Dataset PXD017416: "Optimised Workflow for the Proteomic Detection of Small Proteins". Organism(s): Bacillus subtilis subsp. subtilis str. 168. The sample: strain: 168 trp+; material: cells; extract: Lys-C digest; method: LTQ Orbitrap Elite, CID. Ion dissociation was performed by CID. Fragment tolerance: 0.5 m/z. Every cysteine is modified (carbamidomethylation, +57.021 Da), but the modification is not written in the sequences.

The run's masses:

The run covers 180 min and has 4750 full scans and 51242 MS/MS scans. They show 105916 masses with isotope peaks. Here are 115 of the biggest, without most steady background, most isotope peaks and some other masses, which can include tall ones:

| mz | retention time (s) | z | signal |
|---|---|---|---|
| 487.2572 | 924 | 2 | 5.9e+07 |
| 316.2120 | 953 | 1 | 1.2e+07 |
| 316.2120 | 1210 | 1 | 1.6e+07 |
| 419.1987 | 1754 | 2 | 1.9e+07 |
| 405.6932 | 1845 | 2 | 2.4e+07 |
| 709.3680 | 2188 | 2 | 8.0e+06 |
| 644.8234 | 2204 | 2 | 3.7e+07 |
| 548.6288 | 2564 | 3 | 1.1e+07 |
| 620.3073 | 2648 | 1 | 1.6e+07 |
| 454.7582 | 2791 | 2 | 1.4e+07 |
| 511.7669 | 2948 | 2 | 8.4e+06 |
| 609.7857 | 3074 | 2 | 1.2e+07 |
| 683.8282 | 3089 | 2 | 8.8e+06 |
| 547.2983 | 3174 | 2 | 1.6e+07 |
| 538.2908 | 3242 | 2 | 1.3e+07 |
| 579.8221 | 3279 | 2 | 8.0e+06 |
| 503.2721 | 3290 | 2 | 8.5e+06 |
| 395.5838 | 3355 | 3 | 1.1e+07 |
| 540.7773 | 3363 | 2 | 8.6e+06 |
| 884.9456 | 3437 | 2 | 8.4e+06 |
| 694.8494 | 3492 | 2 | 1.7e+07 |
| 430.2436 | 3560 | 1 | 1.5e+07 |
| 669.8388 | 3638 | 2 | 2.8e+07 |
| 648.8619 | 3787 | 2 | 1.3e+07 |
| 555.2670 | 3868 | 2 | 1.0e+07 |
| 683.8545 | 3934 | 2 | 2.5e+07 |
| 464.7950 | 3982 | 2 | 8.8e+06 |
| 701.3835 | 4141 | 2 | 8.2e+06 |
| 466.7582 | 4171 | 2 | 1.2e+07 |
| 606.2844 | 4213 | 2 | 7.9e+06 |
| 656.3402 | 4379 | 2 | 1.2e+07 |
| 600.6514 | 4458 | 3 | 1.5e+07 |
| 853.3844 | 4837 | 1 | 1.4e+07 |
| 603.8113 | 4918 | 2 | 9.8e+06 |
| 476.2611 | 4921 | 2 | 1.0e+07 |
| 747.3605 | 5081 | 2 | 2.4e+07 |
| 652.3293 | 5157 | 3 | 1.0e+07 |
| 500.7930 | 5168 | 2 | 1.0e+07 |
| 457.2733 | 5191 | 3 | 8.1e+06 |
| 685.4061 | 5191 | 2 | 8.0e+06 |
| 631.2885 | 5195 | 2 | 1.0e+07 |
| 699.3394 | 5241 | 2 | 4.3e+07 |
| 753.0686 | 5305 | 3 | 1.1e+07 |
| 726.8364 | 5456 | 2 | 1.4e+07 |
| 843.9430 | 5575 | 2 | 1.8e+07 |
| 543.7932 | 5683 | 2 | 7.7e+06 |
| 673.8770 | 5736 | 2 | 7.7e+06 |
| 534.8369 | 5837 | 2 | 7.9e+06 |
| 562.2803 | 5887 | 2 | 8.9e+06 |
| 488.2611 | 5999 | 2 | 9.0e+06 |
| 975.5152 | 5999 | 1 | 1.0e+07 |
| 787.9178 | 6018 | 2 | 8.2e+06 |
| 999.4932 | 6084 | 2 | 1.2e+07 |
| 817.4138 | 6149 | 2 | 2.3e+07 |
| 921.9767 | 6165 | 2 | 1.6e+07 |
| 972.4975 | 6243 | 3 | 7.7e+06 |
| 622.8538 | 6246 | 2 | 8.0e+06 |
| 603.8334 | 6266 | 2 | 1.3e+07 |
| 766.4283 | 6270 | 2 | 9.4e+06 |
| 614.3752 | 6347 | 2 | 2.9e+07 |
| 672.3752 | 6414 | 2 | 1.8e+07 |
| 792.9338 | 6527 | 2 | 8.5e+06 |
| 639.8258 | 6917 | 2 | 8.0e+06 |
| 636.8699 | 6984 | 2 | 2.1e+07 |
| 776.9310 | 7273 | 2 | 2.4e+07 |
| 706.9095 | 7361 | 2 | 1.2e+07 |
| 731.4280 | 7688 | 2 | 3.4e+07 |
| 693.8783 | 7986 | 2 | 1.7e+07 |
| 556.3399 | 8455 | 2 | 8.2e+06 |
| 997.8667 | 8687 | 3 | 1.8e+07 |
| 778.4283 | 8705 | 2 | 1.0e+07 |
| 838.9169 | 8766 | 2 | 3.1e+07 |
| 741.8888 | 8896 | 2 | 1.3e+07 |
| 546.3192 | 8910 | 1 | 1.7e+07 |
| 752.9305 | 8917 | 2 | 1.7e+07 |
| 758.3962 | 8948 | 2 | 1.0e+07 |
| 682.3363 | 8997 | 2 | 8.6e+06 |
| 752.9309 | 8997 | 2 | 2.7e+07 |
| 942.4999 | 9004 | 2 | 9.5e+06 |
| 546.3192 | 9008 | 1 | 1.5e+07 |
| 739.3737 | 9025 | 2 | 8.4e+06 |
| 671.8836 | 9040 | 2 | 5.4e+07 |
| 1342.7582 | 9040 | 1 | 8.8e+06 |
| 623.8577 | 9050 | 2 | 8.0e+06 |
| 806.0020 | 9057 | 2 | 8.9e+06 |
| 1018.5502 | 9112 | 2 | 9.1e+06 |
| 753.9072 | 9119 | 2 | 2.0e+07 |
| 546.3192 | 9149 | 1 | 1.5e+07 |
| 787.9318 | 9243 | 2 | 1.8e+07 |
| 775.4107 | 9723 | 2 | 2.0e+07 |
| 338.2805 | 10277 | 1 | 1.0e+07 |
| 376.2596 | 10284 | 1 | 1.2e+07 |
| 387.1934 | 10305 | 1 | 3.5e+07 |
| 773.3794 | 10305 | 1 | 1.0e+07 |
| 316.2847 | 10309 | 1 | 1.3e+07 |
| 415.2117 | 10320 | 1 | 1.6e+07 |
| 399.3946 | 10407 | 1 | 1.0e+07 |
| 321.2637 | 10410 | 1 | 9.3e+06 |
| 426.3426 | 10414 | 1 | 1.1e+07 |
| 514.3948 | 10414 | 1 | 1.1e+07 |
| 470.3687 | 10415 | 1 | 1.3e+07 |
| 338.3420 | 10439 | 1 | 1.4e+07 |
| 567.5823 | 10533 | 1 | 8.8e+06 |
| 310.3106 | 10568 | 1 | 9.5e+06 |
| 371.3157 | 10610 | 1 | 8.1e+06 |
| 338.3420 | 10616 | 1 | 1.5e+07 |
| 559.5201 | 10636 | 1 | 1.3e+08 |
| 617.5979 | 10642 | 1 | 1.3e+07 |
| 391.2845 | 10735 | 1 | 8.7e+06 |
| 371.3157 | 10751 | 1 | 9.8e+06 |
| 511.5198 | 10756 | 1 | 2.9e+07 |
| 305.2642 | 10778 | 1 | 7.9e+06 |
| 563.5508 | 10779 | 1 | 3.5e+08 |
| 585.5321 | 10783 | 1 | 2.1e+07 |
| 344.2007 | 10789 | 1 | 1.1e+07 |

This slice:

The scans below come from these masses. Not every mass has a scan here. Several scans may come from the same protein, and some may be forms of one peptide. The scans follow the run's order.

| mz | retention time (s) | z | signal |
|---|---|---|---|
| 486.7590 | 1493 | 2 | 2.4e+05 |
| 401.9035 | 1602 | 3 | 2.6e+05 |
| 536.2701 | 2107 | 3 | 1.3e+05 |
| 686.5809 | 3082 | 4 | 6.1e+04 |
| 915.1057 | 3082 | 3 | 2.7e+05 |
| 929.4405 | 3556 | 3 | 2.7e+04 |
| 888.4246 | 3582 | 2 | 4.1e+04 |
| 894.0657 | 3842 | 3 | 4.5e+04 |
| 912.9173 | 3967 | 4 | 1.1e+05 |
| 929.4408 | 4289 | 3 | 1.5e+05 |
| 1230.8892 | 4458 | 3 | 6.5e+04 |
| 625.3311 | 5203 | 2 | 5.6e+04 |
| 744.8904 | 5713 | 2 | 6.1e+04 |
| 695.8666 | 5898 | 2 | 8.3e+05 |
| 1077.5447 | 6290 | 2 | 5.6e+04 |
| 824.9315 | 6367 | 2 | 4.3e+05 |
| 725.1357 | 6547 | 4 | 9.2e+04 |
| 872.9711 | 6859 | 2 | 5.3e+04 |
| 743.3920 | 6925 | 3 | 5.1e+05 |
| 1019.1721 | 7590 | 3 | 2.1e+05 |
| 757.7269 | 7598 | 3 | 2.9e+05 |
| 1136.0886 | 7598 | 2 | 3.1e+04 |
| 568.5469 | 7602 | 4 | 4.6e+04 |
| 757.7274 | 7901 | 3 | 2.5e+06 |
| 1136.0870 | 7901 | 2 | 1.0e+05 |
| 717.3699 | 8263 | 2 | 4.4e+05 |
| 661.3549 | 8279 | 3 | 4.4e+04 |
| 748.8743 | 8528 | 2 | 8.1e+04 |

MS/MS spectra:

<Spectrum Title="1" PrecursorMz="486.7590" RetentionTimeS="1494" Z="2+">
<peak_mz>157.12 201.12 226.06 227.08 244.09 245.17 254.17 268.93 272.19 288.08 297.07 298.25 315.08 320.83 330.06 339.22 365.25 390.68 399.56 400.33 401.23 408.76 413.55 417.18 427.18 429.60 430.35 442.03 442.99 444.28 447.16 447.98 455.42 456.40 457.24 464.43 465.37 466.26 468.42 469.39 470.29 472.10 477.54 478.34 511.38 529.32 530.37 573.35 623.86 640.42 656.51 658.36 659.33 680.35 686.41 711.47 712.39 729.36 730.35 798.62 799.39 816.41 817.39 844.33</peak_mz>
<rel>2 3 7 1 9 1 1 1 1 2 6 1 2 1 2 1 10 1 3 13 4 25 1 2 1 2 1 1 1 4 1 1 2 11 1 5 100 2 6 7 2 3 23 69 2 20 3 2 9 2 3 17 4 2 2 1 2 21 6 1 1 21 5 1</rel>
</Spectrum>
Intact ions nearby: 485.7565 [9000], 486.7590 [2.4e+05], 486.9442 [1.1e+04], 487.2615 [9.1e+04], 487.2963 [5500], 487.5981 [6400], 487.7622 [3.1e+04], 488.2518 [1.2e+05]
Ion assignments:
mz,ion
244.09,y2 +PK
400.33,y3 +R
529.32,y4 +E
658.36,y5 +E
201.12,b2 +SL
315.08,b3 +N
444.28,b4 +E
729.36,b6 +ER
365.25,b6^2
297.07,b3-H2O
477.54,prec-H2O^2
401.23,y3 iso1
530.37,y4 iso1
659.33,y5 iso1
730.35,b6 iso1
Shortlist:
#1 SLNEERPK (near certain)

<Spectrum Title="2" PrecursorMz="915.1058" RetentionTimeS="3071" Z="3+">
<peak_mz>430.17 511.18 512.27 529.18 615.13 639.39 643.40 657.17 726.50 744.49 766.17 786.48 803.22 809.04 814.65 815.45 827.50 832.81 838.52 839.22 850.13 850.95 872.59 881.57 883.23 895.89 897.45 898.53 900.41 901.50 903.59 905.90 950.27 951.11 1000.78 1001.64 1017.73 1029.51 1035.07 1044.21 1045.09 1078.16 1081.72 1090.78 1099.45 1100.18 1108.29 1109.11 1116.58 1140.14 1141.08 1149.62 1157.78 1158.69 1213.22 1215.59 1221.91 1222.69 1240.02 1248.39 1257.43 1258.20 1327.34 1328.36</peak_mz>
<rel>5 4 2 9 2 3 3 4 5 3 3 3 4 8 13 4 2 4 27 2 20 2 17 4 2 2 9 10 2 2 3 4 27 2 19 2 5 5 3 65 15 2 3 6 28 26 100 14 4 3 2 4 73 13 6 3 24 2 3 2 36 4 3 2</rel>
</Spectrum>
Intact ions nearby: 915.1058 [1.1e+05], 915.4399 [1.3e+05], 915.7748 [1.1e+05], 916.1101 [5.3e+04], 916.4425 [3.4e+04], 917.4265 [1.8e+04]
Ion assignments:
mz,ion
643.40,y6
900.41,y8 +EQ
1029.51,y9 +E
814.65,y15^2
850.13,y16^2 +A
950.27,y18^2 +AE
1000.78,y19^2 +T
1044.21,y20^2 +S
1108.29,y21^2 +Q
1221.91,y23^2 +QV
1257.43,y24^2 +A
838.52,y24^3
430.17,b4
529.18,b5 +V
657.17,b6 +Q
744.49,b7 +S
1116.58,b11
511.18,b5-H2O
898.53,b9-H2O
1157.78,y22^2 or y10
Shortlist:
#1 TEAQVQSTAEAGQDVAKEEQAQEPAK (near certain)

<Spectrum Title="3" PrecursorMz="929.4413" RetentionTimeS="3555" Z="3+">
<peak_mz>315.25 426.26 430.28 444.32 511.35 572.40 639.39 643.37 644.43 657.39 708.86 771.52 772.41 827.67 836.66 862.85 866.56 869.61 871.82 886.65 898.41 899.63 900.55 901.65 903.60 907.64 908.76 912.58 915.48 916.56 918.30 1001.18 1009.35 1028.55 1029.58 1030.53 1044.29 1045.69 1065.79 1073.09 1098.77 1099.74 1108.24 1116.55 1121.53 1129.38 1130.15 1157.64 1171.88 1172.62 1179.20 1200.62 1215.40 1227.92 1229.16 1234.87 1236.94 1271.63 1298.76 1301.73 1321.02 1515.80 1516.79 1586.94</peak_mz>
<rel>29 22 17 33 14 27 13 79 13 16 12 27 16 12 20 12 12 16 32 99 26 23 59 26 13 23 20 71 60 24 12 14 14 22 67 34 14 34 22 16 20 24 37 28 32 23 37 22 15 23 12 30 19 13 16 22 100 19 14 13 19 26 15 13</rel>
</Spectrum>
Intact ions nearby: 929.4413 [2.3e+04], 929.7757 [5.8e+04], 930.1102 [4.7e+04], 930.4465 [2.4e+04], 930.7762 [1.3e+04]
Relative to scan 2, this peptide measures about 43.01 Da heavier. Recurring here: scan 2's b4, b6, b11, y6, y8 and y9. Moved by the same mass, divided by the ion's charge: that scan's y16^2 to 871.82, y20^2 to 1065.79.
Ion assignments:
mz,ion
315.25,y3 +PAK
444.32,y4 +E
572.40,y5 +Q
643.37,y6 +A
771.52,y7 +Q
900.55,y8 +E
1029.58,y9 +E
1200.62,y10 +K(carb)
1271.63,y11 +A
871.82,y16^2
1065.79,y20^2
1179.20,y22^2 +VQ
430.28,b4
657.39,b6 +VQ
1045.69,b10
1116.55,b11 +A
1301.73,b13 +GQ
708.86,b14^2 +D
1515.80,b15 +V
1586.94,b16 +A
1108.24,b21^2
1236.94,b23^2 +QE
1321.02,b25^2 +PA
426.26,y4-H2O
511.35,b5-H2O
639.39,b6-H2O
1028.55,b10-NH3
644.43,y6 iso1
772.41,y7 iso1
901.65,y8 iso1
1030.53,y9 iso1
1516.79,b15 iso1
Shortlist:
#1 TEAQVQSTAEAGQDVAK(carb)EEQAQEPAK (very likely)

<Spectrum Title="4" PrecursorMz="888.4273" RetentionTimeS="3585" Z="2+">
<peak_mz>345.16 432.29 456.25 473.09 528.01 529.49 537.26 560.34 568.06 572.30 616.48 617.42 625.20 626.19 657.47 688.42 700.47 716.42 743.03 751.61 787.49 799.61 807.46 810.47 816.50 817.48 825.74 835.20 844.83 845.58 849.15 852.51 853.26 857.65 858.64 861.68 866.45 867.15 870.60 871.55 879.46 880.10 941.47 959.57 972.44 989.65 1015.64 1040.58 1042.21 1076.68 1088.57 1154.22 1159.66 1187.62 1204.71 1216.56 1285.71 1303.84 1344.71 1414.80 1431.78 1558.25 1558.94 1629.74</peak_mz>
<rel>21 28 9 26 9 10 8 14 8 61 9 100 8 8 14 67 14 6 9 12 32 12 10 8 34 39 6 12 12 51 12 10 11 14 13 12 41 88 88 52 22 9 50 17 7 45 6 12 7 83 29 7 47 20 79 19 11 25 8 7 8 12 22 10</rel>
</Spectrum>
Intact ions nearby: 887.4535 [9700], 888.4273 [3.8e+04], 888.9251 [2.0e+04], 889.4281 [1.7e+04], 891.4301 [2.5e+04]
Ion assignments:
mz,ion
432.29,y4
560.34,y5 +Q
617.42,y6 +G
688.42,y7 +A
817.48,y8 +E
989.65,y10 +TA
1076.68,y11 +S
1204.71,y12 +Q
1303.84,y13 +V
1431.78,y14 +Q
716.42,y14^2
816.50,y16^2 +EA
345.16,b3 +(carb)-TEA
473.09,b4 +Q
572.30,b5 +V
700.47,b6 +Q
787.49,b7 +S
959.57,b9 +TA
1088.57,b10 +E
1159.66,b11 +A
1216.56,b12 +G
1344.71,b13 +Q
1558.94,b15 +DV
1629.74,b16 +A
972.44,y10-NH3
1187.62,y12-NH3
1285.71,y13-H2O
1414.80,y14-NH3
456.25,b4-NH3
941.47,b9-H2O
879.46,prec-H2O^2
Shortlist:
#1 (carb)-TEAQVQSTAEAGQDVAK (very likely)

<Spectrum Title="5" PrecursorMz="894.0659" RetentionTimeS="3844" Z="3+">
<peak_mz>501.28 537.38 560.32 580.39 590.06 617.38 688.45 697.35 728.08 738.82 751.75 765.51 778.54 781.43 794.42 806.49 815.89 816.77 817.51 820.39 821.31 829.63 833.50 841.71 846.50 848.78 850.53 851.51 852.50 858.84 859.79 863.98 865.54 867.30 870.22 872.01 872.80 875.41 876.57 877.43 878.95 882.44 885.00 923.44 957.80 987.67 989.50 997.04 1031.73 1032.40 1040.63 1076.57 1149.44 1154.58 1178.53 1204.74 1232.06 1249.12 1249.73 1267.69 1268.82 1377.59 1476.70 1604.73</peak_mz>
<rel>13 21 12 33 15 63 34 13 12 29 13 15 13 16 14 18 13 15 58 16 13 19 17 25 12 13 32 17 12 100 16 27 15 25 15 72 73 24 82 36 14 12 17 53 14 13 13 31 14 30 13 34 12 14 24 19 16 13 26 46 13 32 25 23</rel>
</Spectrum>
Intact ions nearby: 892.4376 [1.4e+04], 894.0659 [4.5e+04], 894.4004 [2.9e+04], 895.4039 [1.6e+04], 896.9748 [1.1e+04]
Ion assignments:
mz,ion
560.32,y5
617.38,y6 +G
688.45,y7 +A
817.51,y8 +E
989.50,y10 +TA
1076.57,y11 +S
1204.74,y12 +Q
816.77,y16^2
867.30,y17^2 +T
875.41,y25^3
1178.53,b11
590.06,b11^2
1377.59,b13 +AQ
1476.70,b14 +V
738.82,b14^2
1604.73,b15 +Q
997.04,b19^2
1032.40,b20^2 +A
1232.06,b24^2
1267.69,b25^2 +A
923.44,b18-H2O^2
846.50,b16^2 or y24^3
Shortlist:
#1 GSDESDDAK(carb)TEAQVQSTAEAGQDVAK (toss-up)
#2 (carb)-GSDESDDAKTEAQVQSTAEAGQDVAK (toss-up)
The fragments leave the site open.

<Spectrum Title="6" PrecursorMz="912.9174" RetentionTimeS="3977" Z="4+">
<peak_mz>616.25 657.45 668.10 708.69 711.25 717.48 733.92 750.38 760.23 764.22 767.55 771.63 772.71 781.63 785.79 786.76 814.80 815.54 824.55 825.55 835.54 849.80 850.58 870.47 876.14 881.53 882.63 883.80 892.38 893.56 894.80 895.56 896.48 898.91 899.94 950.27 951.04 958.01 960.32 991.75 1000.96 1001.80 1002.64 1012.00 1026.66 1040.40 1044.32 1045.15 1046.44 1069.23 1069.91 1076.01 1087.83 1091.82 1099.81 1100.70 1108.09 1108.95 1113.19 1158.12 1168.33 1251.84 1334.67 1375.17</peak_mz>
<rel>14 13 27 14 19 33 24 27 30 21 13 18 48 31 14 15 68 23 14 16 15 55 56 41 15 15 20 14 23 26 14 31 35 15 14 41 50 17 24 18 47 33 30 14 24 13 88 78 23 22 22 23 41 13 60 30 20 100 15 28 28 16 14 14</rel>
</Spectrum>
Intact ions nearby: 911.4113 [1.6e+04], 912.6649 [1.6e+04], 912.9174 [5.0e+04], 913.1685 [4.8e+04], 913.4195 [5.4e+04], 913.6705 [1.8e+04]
Ion assignments:
mz,ion
950.27,y18^2
1000.96,y19^2 +T
1044.32,y20^2 +S
1108.09,y21^2 +Q
958.01,y27^3
1334.67,b13
717.48,b14^2 +V
781.63,b15^2 +Q
814.80,y23^3 or y15^2
Shortlist:
#1 GSDESDDAKTEAQVQSTAEAGQDVAKEEQAQEPAK isolated at M+1 (very likely)

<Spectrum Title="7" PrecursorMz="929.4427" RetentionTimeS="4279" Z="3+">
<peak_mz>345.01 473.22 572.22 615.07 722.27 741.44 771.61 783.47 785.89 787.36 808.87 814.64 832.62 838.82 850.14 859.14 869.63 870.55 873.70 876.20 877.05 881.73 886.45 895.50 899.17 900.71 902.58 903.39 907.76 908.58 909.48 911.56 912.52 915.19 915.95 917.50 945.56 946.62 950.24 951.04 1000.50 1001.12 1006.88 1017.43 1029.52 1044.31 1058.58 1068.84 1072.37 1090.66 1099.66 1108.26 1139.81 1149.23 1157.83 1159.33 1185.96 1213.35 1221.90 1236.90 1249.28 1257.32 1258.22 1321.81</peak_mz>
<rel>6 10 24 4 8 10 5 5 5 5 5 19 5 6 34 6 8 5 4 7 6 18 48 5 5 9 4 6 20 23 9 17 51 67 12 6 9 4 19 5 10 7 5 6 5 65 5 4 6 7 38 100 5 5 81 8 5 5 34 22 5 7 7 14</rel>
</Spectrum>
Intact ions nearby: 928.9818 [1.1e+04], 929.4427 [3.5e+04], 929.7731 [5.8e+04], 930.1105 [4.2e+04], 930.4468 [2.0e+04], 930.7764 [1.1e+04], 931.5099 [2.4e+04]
Same precursor as scan 3, but 12 min later. A modification may sit on another residue here, which would move the fragments between the two sites. Shared peaks include that scan's b23^2, y8 and y9.
Ion assignments:
mz,ion
900.71,y8
1029.52,y9 +E
615.07,y11^2 +AK
722.27,y13^2 +DV
785.89,y14^2 +Q
814.64,y15^2 +G
850.14,y16^2 +A
950.24,y18^2 +AE
1000.50,y19^2 +T
1044.31,y20^2 +S
1221.90,y23^2 +QVQ
1257.32,y24^2 +A
1321.81,y25^2 +E
881.73,y25^3
345.01,b3 +(carb)-TEA
473.22,b4 +Q
787.36,b7 +VQS
1159.33,b11
1236.90,b23^2
572.22,b5 or y5
1108.26,y21^2 or b21^2
1157.83,y22^2 or y10
Shortlist:
#1 (carb)-TEAQVQSTAEAGQDVAKEEQAQEPAK (very likely)

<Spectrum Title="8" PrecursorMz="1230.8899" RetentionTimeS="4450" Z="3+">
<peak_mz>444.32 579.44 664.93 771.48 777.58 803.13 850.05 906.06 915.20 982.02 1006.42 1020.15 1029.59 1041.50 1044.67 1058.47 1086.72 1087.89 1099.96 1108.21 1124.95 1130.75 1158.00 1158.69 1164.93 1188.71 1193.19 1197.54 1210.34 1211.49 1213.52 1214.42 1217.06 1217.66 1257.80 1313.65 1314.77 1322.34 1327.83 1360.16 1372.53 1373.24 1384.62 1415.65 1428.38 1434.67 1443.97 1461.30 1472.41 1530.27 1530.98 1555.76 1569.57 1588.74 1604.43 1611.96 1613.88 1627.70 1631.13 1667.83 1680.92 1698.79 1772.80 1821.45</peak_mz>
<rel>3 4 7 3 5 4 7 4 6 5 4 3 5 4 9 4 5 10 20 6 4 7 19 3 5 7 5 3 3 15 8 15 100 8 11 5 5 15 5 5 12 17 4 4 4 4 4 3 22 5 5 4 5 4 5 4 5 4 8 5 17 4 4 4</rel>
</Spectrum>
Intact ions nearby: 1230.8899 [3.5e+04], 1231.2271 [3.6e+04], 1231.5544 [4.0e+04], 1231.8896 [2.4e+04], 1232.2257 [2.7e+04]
Ion assignments: none made
Shortlist: no reliable match

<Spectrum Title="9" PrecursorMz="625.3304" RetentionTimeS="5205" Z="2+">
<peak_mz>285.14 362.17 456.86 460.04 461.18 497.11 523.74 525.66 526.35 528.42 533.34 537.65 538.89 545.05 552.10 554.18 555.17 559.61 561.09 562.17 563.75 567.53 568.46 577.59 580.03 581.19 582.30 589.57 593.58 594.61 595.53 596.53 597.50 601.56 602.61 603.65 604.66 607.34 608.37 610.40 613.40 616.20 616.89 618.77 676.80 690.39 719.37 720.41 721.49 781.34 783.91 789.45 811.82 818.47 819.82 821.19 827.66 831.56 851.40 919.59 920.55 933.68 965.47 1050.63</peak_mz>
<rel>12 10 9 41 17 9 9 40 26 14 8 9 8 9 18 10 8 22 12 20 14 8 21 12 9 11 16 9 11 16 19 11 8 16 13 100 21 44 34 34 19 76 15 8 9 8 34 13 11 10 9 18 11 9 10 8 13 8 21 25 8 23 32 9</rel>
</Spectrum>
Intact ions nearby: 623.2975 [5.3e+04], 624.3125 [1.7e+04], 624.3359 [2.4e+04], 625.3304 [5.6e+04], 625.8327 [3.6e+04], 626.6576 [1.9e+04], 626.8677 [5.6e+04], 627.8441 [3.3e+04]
Ion assignments:
mz,ion
362.17,y4
461.18,y5 +V
851.40,y8 +YNI
965.47,y9 +N
568.46,y11^2 +GL
285.14,b3 +(carb)-AGL
562.17,b5 +NY
616.20,prec-H2O^2
Shortlist:
#1 (carb)-AGLNYNIVGGTK (likely)

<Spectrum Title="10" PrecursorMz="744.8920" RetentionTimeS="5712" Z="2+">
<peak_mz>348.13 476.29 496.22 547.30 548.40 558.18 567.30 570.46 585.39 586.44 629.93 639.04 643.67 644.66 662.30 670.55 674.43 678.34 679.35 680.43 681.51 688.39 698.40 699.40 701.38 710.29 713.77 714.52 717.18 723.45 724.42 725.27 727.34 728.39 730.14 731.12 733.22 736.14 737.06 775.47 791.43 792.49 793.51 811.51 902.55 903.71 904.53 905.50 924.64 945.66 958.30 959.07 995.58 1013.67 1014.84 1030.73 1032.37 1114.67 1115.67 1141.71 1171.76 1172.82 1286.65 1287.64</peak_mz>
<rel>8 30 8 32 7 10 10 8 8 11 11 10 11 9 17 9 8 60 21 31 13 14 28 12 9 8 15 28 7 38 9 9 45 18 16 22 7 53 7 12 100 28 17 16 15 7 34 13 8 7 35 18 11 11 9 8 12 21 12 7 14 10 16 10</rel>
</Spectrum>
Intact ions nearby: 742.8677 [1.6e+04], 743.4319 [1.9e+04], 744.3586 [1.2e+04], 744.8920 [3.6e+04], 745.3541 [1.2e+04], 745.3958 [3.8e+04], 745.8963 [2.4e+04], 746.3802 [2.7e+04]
Ion assignments:
mz,ion
348.13,y4
476.29,y6 +GA
547.30,y7 +A
678.34,y8 +M
791.43,y9 +L
904.53,y10 +L
1114.67,y12 +PL
1171.76,y13 +G
586.44,y13^2
1286.65,y14 +D
585.39,b6
698.40,b7 +L
811.51,b8 +L
1013.67,b10 +MA
1141.71,b12 +GA
567.30,b6-H2O
680.43,b7-H2O
995.58,b10-H2O
736.14,prec-H2O^2
548.40,y7 iso1
679.35,y8 iso1
681.51,b7-H2O iso1
699.40,b7 iso1
792.49,y9 iso1
905.50,y10 iso1
1014.84,b10 iso1
1115.67,y12 iso1
1172.82,y13 iso1
1287.64,y14 iso1
Shortlist:
#1 TTDGPLLLMAGAGSGK (near certain)

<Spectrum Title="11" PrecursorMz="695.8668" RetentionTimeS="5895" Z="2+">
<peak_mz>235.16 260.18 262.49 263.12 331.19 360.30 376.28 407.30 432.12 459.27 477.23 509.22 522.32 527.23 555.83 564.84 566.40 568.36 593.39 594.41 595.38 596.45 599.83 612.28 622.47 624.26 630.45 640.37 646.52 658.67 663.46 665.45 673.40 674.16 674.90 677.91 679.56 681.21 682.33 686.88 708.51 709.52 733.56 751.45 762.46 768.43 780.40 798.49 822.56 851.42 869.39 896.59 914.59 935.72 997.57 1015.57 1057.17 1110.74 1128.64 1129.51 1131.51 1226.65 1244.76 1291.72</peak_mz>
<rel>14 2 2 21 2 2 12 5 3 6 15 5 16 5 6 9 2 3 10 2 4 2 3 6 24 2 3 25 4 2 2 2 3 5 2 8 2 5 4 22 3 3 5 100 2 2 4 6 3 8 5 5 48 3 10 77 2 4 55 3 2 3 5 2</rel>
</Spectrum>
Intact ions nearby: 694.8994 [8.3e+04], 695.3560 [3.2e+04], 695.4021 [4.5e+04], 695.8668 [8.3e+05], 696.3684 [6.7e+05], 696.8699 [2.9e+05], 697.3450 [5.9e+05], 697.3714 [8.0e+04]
Ion assignments:
mz,ion
260.18,y2 +LK
407.30,y3 +F
522.32,y4 +D
593.39,y5 +A
751.45,y7 +GT
914.59,y8 +Y
1015.57,y9 +T
1128.64,y10 +I
564.84,y10^2
1291.72,y11 +Y
646.52,y11^2
263.12,b2 +VY
376.28,b3 +I
477.23,b4 +T
640.37,b5 +Y
798.49,b7 +GT
869.39,b8 +A
1131.51,b10 +DF
1244.76,b11 +L
896.59,y8-H2O
997.57,y9-H2O
459.27,b4-H2O
622.47,b5-H2O
780.40,b7-H2O
851.42,b8-H2O
1226.65,b11-H2O
235.16,a2
686.88,prec-H2O^2
594.41,y5 iso1
1129.51,y10 iso1
Shortlist:
#1 VYITYGTADFLK (near certain)

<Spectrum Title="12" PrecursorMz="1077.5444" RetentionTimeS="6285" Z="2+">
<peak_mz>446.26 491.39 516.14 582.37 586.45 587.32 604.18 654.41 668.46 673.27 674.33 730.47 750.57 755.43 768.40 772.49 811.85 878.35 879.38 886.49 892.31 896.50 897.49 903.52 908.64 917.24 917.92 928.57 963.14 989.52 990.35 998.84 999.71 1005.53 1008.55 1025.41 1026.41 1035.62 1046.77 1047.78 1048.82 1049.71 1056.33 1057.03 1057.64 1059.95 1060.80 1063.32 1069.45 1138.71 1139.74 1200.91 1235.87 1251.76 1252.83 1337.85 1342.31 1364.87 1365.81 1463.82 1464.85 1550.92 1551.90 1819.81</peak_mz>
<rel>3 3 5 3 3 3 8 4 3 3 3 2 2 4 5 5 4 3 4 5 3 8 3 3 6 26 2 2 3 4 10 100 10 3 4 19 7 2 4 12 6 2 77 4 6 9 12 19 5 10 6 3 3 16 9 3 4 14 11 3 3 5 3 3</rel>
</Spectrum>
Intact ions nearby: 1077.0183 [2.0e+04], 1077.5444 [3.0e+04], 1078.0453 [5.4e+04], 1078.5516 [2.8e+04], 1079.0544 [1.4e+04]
Ion assignments:
mz,ion
491.39,y4
654.41,y5 +Y
768.40,y6 +N
896.50,y7 +Q
1025.41,y8 +E
1138.71,y9 +L
1251.76,y10 +L
1364.87,y11 +I
1463.82,y12 +V
1550.92,y13 +S
917.24,y16^2 +PNA
998.84,y17^2 +Y
604.18,b5
903.52,b8 +SVI
1819.81,b15
750.57,y6-H2O
879.38,y7-NH3
1008.55,y8-NH3
516.14,b4-NH3
586.45,b5-H2O
587.32,b5-NH3
673.27,b6-H2O
674.33,b6-NH3
772.49,b7-H2O
886.49,b8-NH3
897.49,y7 iso1
1026.41,y8 iso1
1139.74,y9 iso1
1252.83,y10 iso1
1365.81,y11 iso1
1464.85,y12 iso1
1551.90,y13 iso1
Shortlist:
#1 (carb)-DYPNASVILLEQNYRSTK (likely)

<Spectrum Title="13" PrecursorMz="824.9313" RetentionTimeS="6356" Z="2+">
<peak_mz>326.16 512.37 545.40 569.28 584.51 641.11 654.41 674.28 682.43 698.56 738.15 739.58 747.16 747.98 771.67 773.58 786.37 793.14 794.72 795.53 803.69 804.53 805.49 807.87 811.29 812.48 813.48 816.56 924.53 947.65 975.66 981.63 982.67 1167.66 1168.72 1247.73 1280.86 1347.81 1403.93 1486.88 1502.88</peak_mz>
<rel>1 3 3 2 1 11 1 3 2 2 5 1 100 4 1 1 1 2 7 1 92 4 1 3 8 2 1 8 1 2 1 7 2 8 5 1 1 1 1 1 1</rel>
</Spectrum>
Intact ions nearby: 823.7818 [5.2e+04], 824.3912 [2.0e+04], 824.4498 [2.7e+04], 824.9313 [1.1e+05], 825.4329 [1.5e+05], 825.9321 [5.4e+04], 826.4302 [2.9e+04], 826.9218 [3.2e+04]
Ion assignments:
mz,ion
545.40,y5
674.28,y6 +E
811.29,y7 +H
981.63,y9 +GI
1167.66,y11 +GE
641.11,y12^2 +I
698.56,y13^2 +D
747.16,y14^2 +P
738.15,y14-H2O^2
812.48,y7 iso1
982.67,y9 iso1
1168.72,y11 iso1
Shortlist:
#1 (carb)-LPDIGEGIHEGEIVK (very likely)

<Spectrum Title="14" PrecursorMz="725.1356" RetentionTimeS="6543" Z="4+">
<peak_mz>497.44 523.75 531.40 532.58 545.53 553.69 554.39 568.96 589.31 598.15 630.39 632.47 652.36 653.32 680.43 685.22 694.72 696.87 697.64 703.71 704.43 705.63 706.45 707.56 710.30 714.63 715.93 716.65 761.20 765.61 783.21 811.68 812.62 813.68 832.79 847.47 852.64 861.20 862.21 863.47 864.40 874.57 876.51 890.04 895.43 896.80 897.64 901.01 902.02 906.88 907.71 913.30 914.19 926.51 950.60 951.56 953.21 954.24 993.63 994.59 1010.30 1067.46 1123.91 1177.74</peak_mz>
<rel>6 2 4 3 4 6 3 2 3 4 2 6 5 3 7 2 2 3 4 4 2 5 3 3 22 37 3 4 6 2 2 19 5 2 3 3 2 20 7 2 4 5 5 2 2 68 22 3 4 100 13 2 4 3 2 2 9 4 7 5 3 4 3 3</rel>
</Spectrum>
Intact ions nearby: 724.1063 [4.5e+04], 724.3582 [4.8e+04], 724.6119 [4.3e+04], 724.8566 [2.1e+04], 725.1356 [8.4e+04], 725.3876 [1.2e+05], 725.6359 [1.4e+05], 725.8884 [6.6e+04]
Ion assignments:
mz,ion
811.68,y13^2
861.20,y14^2 +V
896.80,y15^2 +A
953.21,y16^2 +I
906.88,y24^3
652.36,b6
765.61,b7 +L
993.63,b9 +NN
1177.74,b11 +IA
653.32,b6 iso1
994.59,b9 iso1
Shortlist:
#1 (carb)-HPGFAVLNNIAVTQEGRPLFENRFK (likely)

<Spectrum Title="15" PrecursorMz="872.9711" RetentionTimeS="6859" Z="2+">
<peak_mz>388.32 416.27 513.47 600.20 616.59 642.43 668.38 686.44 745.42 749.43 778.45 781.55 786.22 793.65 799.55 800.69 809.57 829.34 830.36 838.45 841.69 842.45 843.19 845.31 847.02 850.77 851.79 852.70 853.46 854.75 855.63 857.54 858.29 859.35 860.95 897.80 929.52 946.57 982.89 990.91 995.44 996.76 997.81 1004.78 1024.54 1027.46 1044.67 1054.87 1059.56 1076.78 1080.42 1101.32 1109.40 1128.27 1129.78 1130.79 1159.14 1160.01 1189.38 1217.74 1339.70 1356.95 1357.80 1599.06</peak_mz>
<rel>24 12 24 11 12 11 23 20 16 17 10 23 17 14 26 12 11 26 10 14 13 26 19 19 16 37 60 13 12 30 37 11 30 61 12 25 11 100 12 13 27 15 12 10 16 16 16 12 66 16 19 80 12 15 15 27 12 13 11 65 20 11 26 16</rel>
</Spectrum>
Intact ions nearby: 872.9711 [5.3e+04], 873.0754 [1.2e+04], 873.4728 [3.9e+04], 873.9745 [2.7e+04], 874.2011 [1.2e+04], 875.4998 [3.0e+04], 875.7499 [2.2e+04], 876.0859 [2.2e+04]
Ion assignments:
mz,ion
388.32,y3 +LQK
616.59,y5 +DI
745.42,y6 +E
859.35,y7 +N
946.57,y8 +S
1059.56,y9 +L
1130.79,y10 +A
1217.74,y11 +S
686.44,b7
799.55,b8 +L
1129.78,b11 +SNE
1357.80,b13 +DI
929.52,y8-NH3
668.38,b7-H2O
781.55,b8-H2O
1339.70,b13-H2O
800.69,b8 iso1
Shortlist:
#1 TLEALSALSNEDILQK (near certain)

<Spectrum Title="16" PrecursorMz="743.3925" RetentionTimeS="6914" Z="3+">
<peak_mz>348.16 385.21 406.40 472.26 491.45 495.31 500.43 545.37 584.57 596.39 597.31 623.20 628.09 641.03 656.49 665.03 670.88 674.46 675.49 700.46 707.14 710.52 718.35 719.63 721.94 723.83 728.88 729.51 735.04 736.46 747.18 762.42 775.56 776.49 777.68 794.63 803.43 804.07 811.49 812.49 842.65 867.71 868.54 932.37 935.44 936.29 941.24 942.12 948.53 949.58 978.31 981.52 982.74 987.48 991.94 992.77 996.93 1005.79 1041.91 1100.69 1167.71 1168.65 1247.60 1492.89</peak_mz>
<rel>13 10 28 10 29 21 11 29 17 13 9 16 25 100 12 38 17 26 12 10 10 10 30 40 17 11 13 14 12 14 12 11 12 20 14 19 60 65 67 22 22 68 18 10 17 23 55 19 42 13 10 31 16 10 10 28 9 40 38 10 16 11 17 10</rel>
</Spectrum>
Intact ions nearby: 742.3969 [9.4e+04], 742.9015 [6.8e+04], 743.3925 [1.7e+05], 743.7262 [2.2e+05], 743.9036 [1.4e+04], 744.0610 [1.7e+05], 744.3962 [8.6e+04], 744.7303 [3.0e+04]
Compared with scan 13, the neutral mass is about 579.31 Da heavier. Recurring here: scan 13's y5, y6, y7, y9, y11, y12^2 and y14^2.
Ion assignments:
mz,ion
545.37,y5
674.46,y6 +E
811.49,y7 +H
406.40,y7^2
981.52,y9 +GI
491.45,y9^2
1167.71,y11 +GE
584.57,y11^2
641.03,y12^2 +I
1492.89,y14 +PD
747.18,y14^2
803.43,y15^2 +L
867.71,y16^2 +K
941.24,y17^2 +F
1005.79,y18^2 +E
670.88,y18^3
348.16,b3 +AFE
495.31,b4 +F
736.46,b6 +KL
948.53,b8 +PD
1247.60,b11 +IGE
842.65,b15^2
935.44,b17^2 +GE
991.94,b18^2 +I
1041.91,b19^2 +V
718.35,b6-H2O
700.46,b13-H2O^2
675.49,y6 iso1
812.49,y7 iso1
949.58,b8 iso1
1168.65,y11 iso1
Shortlist:
#1 AFEFKLPDIGEGIHEGEIVK (near certain)

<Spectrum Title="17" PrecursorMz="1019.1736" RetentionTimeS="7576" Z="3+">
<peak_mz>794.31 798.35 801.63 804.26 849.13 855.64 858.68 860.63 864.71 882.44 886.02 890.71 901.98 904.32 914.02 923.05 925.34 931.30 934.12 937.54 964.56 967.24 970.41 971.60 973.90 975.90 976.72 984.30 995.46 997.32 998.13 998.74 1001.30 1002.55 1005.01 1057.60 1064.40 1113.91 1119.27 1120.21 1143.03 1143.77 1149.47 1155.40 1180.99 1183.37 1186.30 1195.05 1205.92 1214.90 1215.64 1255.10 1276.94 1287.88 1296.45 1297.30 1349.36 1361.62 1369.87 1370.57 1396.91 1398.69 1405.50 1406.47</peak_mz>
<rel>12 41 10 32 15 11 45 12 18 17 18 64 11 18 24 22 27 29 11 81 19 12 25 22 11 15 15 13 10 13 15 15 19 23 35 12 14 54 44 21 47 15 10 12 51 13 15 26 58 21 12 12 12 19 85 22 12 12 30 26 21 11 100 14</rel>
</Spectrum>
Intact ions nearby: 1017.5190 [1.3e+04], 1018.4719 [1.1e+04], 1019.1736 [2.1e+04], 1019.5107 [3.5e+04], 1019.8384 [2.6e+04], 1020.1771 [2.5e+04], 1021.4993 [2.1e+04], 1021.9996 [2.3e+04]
Ion assignments: none made
Shortlist: no confident match

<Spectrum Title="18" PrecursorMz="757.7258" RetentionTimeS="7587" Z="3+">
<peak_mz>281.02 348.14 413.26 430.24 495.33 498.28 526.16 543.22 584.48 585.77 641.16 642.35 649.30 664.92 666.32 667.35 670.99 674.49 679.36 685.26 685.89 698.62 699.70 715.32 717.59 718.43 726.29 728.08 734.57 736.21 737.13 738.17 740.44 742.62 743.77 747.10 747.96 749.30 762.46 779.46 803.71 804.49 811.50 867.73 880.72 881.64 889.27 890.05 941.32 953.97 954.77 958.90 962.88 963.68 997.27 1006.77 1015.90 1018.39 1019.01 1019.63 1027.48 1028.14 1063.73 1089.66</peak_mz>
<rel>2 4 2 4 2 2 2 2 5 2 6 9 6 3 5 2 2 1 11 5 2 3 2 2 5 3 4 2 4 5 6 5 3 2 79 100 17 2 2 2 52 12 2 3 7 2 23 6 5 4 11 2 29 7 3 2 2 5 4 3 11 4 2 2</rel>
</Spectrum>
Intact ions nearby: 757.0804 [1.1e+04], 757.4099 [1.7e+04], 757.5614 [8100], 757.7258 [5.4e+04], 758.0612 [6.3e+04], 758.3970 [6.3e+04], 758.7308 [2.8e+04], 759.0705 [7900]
Against scan 16, the neutral mass is about 43.00 Da heavier. Shared peaks include that scan's b3, y11^2, y14^2 and y15^2. Shifted by that mass, divided by the ion's charge: scan 16's b6 to 779.46, y16^2 to 889.27, y17^2 to 962.88, y18^2 to 1027.48.
Ion assignments:
mz,ion
584.48,y11^2
698.62,y13^2 +DI
747.10,y14^2 +P
803.71,y15^2 +L
889.27,y16^2 +K(carb)
962.88,y17^2 +F
642.35,y17^3
1027.48,y18^2 +E
348.14,b3 +AFE
666.32,b5 +FK(carb)
779.46,b6 +L
649.30,b5-NH3
762.46,b6-NH3
679.36,y18-H2O^3 or y18-NH3^3
667.35,b5 iso1
Shortlist:
#1 AFEFK(carb)LPDIGEGIHEGEIVK (very likely)

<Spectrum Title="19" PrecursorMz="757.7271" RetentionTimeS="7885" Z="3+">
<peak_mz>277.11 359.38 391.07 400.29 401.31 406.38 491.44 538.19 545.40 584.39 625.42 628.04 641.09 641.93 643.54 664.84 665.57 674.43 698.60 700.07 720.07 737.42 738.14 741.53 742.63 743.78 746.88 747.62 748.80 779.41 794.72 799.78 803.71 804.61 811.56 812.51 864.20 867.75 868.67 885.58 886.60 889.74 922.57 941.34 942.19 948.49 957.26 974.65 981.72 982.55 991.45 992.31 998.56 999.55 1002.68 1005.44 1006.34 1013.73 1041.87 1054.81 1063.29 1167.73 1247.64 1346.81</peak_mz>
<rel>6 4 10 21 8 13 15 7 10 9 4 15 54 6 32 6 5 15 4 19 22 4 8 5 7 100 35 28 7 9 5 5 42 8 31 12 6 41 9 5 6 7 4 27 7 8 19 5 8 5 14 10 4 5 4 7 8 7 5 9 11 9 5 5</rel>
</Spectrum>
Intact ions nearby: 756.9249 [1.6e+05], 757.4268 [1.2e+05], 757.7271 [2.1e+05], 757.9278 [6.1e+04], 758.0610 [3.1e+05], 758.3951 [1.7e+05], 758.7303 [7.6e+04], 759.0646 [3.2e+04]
The same precursor as scan 18, but 5 min later. A modification may sit on another residue here, which would move the fragments between the two sites. Recurring here: scan 18's b6, y11^2, y13^2, y14^2 and y15^2.
Ion assignments:
mz,ion
359.38,y3 +IVK
545.40,y5 +GE
674.43,y6 +E
811.56,y7 +H
406.38,y7^2
981.72,y9 +GI
491.44,y9^2
1167.73,y11 +GE
584.39,y11^2
641.09,y12^2 +I
698.60,y13^2 +D
746.88,y14^2 +P
803.71,y15^2 +L
867.75,y16^2 +K
941.34,y17^2 +F
628.04,y17^3
720.07,y19^3 +FE
391.07,b3 +(carb)-AFE
538.19,b4 +F
779.41,b6 +KL
991.45,b8 +PD
799.78,b14^2
864.20,b15^2 +E
957.26,b17^2 +GE
1013.73,b18^2 +I
1063.29,b19^2 +V
974.65,b8-NH3
812.51,y7 iso1
982.55,y9 iso1
992.31,b8 iso1
Shortlist:
#1 (carb)-AFEFKLPDIGEGIHEGEIVK (likely)

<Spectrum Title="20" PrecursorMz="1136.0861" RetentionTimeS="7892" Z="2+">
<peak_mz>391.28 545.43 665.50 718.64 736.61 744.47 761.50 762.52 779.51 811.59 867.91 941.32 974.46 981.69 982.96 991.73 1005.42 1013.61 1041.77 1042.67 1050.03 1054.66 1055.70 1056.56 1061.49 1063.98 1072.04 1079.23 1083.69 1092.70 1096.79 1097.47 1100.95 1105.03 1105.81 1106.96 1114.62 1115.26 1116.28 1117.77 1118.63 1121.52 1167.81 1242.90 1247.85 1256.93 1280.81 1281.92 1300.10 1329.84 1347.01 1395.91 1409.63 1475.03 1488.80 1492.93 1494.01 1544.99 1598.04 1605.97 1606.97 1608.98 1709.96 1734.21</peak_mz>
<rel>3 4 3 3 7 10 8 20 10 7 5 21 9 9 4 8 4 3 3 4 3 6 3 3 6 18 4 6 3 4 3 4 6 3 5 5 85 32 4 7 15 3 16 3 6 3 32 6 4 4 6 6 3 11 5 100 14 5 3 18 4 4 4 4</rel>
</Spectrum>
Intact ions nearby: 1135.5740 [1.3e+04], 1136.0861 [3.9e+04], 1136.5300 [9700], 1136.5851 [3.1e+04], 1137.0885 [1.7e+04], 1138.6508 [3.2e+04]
Compared with scan 16, the neutral mass is about 43.00 Da heavier. The peaks in common include scan 16's y5, y7, y9, y11, y14 and y17^2. Shifted by that mass: scan 16's b3 to 391.28, b6 to 779.51, b8 to 991.73.
Ion assignments:
mz,ion
545.43,y5
811.59,y7 +HE
981.69,y9 +GI
1167.81,y11 +GE
1280.81,y12 +I
1395.91,y13 +D
1492.93,y14 +P
1605.97,y15 +L
1734.21,y16 +K
941.32,y17^2 +F
1079.23,y19^2 +FE
391.28,b3 +(carb)-AFE
779.51,b6 +FKL
991.73,b8 +PD
1598.04,b14
1092.70,y10-H2O
761.50,b6-H2O
762.52,b6-NH3
974.46,b8-NH3
1329.84,b12-H2O
1709.96,b15-NH3
1281.92,y12 iso1
1494.01,y14 iso1
1606.97,y15 iso1
Shortlist:
#1 (carb)-AFEFKLPDIGEGIHEGEIVK (very likely)

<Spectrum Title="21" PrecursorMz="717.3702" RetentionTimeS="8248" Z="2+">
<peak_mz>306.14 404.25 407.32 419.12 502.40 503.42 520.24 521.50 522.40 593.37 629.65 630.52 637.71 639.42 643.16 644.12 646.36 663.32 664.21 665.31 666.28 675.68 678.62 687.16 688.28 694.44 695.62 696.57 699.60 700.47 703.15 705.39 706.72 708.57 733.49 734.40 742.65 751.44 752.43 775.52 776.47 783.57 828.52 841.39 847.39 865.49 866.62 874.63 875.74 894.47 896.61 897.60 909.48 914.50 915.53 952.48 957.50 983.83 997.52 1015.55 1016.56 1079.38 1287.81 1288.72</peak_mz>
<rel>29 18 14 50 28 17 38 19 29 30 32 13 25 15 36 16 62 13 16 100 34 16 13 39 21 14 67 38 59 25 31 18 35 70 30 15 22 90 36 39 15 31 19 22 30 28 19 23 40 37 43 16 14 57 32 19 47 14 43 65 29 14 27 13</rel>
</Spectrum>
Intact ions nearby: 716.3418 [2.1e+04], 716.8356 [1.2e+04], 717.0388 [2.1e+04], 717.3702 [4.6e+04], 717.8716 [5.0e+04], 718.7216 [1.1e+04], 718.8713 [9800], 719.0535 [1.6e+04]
Relative to scan 11, this peptide measures about 43.01 Da heavier. The peaks in common include that scan's y3, y4, y5, y7, y8, y9 and y11^2. Shifted by that mass: that scan's b2 to 306.14, b3 to 419.12, b4 to 520.24, b7 to 841.39.
Ion assignments:
mz,ion
407.32,y3 +FLK
522.40,y4 +D
593.37,y5 +A
694.44,y6 +T
751.44,y7 +G
914.50,y8 +Y
1015.55,y9 +T
646.36,y11^2 +YI
306.14,b2 +(carb)-VY
419.12,b3 +I
520.24,b4 +T
841.39,b7 +YGT
502.40,b4-H2O
665.31,b5-H2O
894.47,b8-H2O
708.57,prec-H2O^2
666.28,b5-H2O iso1
752.43,y7 iso1
915.53,y8 iso1
1016.56,y9 iso1
Shortlist:
#1 (carb)-VYITYGTADFLK (very likely)

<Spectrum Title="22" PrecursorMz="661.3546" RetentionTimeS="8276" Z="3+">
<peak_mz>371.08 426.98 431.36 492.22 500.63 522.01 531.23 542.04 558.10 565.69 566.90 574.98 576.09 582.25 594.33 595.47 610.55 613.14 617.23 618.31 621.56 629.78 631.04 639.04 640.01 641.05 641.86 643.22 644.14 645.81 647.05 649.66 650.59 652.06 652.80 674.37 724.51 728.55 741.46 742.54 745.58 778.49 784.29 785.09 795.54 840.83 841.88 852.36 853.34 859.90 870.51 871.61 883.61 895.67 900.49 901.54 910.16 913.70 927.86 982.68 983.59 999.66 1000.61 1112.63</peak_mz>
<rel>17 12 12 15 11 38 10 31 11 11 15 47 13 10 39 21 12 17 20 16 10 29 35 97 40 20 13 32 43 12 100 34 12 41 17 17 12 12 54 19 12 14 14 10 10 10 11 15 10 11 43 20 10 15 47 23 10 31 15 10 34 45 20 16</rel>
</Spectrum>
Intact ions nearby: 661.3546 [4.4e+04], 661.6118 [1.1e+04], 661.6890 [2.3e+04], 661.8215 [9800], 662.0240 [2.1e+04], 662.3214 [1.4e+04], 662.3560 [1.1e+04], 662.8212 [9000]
Ion assignments:
mz,ion
431.36,y3 +QRK
594.33,y4 +Y
741.46,y5 +F
870.51,y6 +E
983.59,y7 +L
492.22,y7^2
542.04,y8^2 +V
522.01,y12^3
913.70,y14^2 +FD
674.37,b5
900.49,b7 +PE
999.66,b8 +V
500.63,b8^2
1112.63,b9 +L
621.56,b10^2 +E
742.54,y5 iso1
871.61,y6 iso1
901.54,b7 iso1
1000.61,b8 iso1
Shortlist:
#1 (carb)-LFDRVPEVLEFYQRK (very likely)

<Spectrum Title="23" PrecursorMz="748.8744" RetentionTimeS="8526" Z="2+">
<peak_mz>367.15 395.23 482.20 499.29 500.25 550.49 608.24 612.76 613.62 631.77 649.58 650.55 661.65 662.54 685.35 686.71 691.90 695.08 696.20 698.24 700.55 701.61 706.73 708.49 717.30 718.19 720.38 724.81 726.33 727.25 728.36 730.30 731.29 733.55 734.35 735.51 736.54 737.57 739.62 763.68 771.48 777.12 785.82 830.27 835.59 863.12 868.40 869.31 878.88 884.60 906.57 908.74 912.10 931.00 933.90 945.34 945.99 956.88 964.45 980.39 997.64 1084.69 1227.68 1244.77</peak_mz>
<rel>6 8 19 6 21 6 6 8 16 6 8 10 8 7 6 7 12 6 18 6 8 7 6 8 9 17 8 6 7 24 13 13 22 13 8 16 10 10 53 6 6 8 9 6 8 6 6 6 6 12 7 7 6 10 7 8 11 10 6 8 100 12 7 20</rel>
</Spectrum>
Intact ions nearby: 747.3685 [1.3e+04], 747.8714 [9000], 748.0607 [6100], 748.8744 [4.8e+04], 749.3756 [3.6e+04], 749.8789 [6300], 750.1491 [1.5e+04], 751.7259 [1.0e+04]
Ion assignments:
mz,ion
500.25,y4
771.48,b6
884.60,b7 +I
1084.69,b9 +IS
1244.77,b10 +C
395.23,y3-H2O
997.64,y8 or b8
739.62,prec-H2O^2
Shortlist:
#1 (carb)-LITEDRIISCFS (likely)

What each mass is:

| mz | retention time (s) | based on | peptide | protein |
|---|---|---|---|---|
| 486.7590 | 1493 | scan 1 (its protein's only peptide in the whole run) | SLNEERPK | Aspartate phosphatase (A0AC61Z2G0) (rests on one peptide) |
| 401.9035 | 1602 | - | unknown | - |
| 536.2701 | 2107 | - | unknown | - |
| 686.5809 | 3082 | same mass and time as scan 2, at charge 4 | TEAQVQSTAEAGQDVAKEEQAQEPAK | pdhC |
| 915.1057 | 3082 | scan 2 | TEAQVQSTAEAGQDVAKEEQAQEPAK | pdhC |
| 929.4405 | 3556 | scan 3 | TEAQVQSTAEAGQDVAK(carb)EEQAQEPAK | pdhC |
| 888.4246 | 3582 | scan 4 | (carb)-TEAQVQSTAEAGQDVAK | pdhC |
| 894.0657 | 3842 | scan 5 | GSDESDDAK(carb)TEAQVQSTAEAGQDVAK (site uncertain) | pdhC |
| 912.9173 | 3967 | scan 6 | GSDESDDAKTEAQVQSTAEAGQDVAKEEQAQEPAK isolated at M+1 | pdhC |
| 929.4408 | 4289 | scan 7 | (carb)-TEAQVQSTAEAGQDVAKEEQAQEPAK | pdhC |
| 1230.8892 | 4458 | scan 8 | unknown | - |
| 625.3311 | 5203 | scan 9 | (carb)-AGLNYNIVGGTK (uncertain) | pcrA, if the peptide is right |
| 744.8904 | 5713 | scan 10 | TTDGPLLLMAGAGSGK | pcrA |
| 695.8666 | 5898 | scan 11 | VYITYGTADFLK | hmoB |
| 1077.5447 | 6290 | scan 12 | (carb)-DYPNASVILLEQNYRSTK (uncertain) | pcrA, if the peptide is right |
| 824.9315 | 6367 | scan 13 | (carb)-LPDIGEGIHEGEIVK | pdhC |
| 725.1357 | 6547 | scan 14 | (carb)-HPGFAVLNNIAVTQEGRPLFENRFK (uncertain) | hmoB, if the peptide is right |
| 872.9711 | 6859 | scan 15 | TLEALSALSNEDILQK | yqgN |
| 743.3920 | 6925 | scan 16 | AFEFKLPDIGEGIHEGEIVK | pdhC |
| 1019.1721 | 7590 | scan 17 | unknown | - |
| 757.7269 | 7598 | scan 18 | AFEFK(carb)LPDIGEGIHEGEIVK | pdhC |
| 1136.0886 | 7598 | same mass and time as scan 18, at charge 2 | AFEFK(carb)LPDIGEGIHEGEIVK | pdhC |
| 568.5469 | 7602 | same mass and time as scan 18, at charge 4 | AFEFK(carb)LPDIGEGIHEGEIVK | pdhC |
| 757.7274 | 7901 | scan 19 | (carb)-AFEFKLPDIGEGIHEGEIVK (uncertain) | pdhC, if the peptide is right |
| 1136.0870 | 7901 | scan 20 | (carb)-AFEFKLPDIGEGIHEGEIVK | pdhC |
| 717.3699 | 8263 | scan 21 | (carb)-VYITYGTADFLK | hmoB |
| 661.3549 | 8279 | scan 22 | (carb)-LFDRVPEVLEFYQRK | pcrA |
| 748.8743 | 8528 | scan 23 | (carb)-LITEDRIISCFS (uncertain) | yqgN, if the peptide is right |

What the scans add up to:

- Scans 2, 3, 4, 5, 6, 7, 13, 16, 18 and 20: 6 peptides of Dihydrolipoyllysine-residue acetyltransferase component of pyruvate dehydrogenase complex (pdhC, P21883). These scans cover residues 2-21 and 88-122 of its 442 residues. Scan 19 may belong here too.
- Scans 10 and 22: 2 peptides of ATP-dependent DNA helicase PcrA (pcrA, O34580). These scans cover residues 22-37 and 202-216 of its 739 residues. Scans 9 and 12 may belong here too.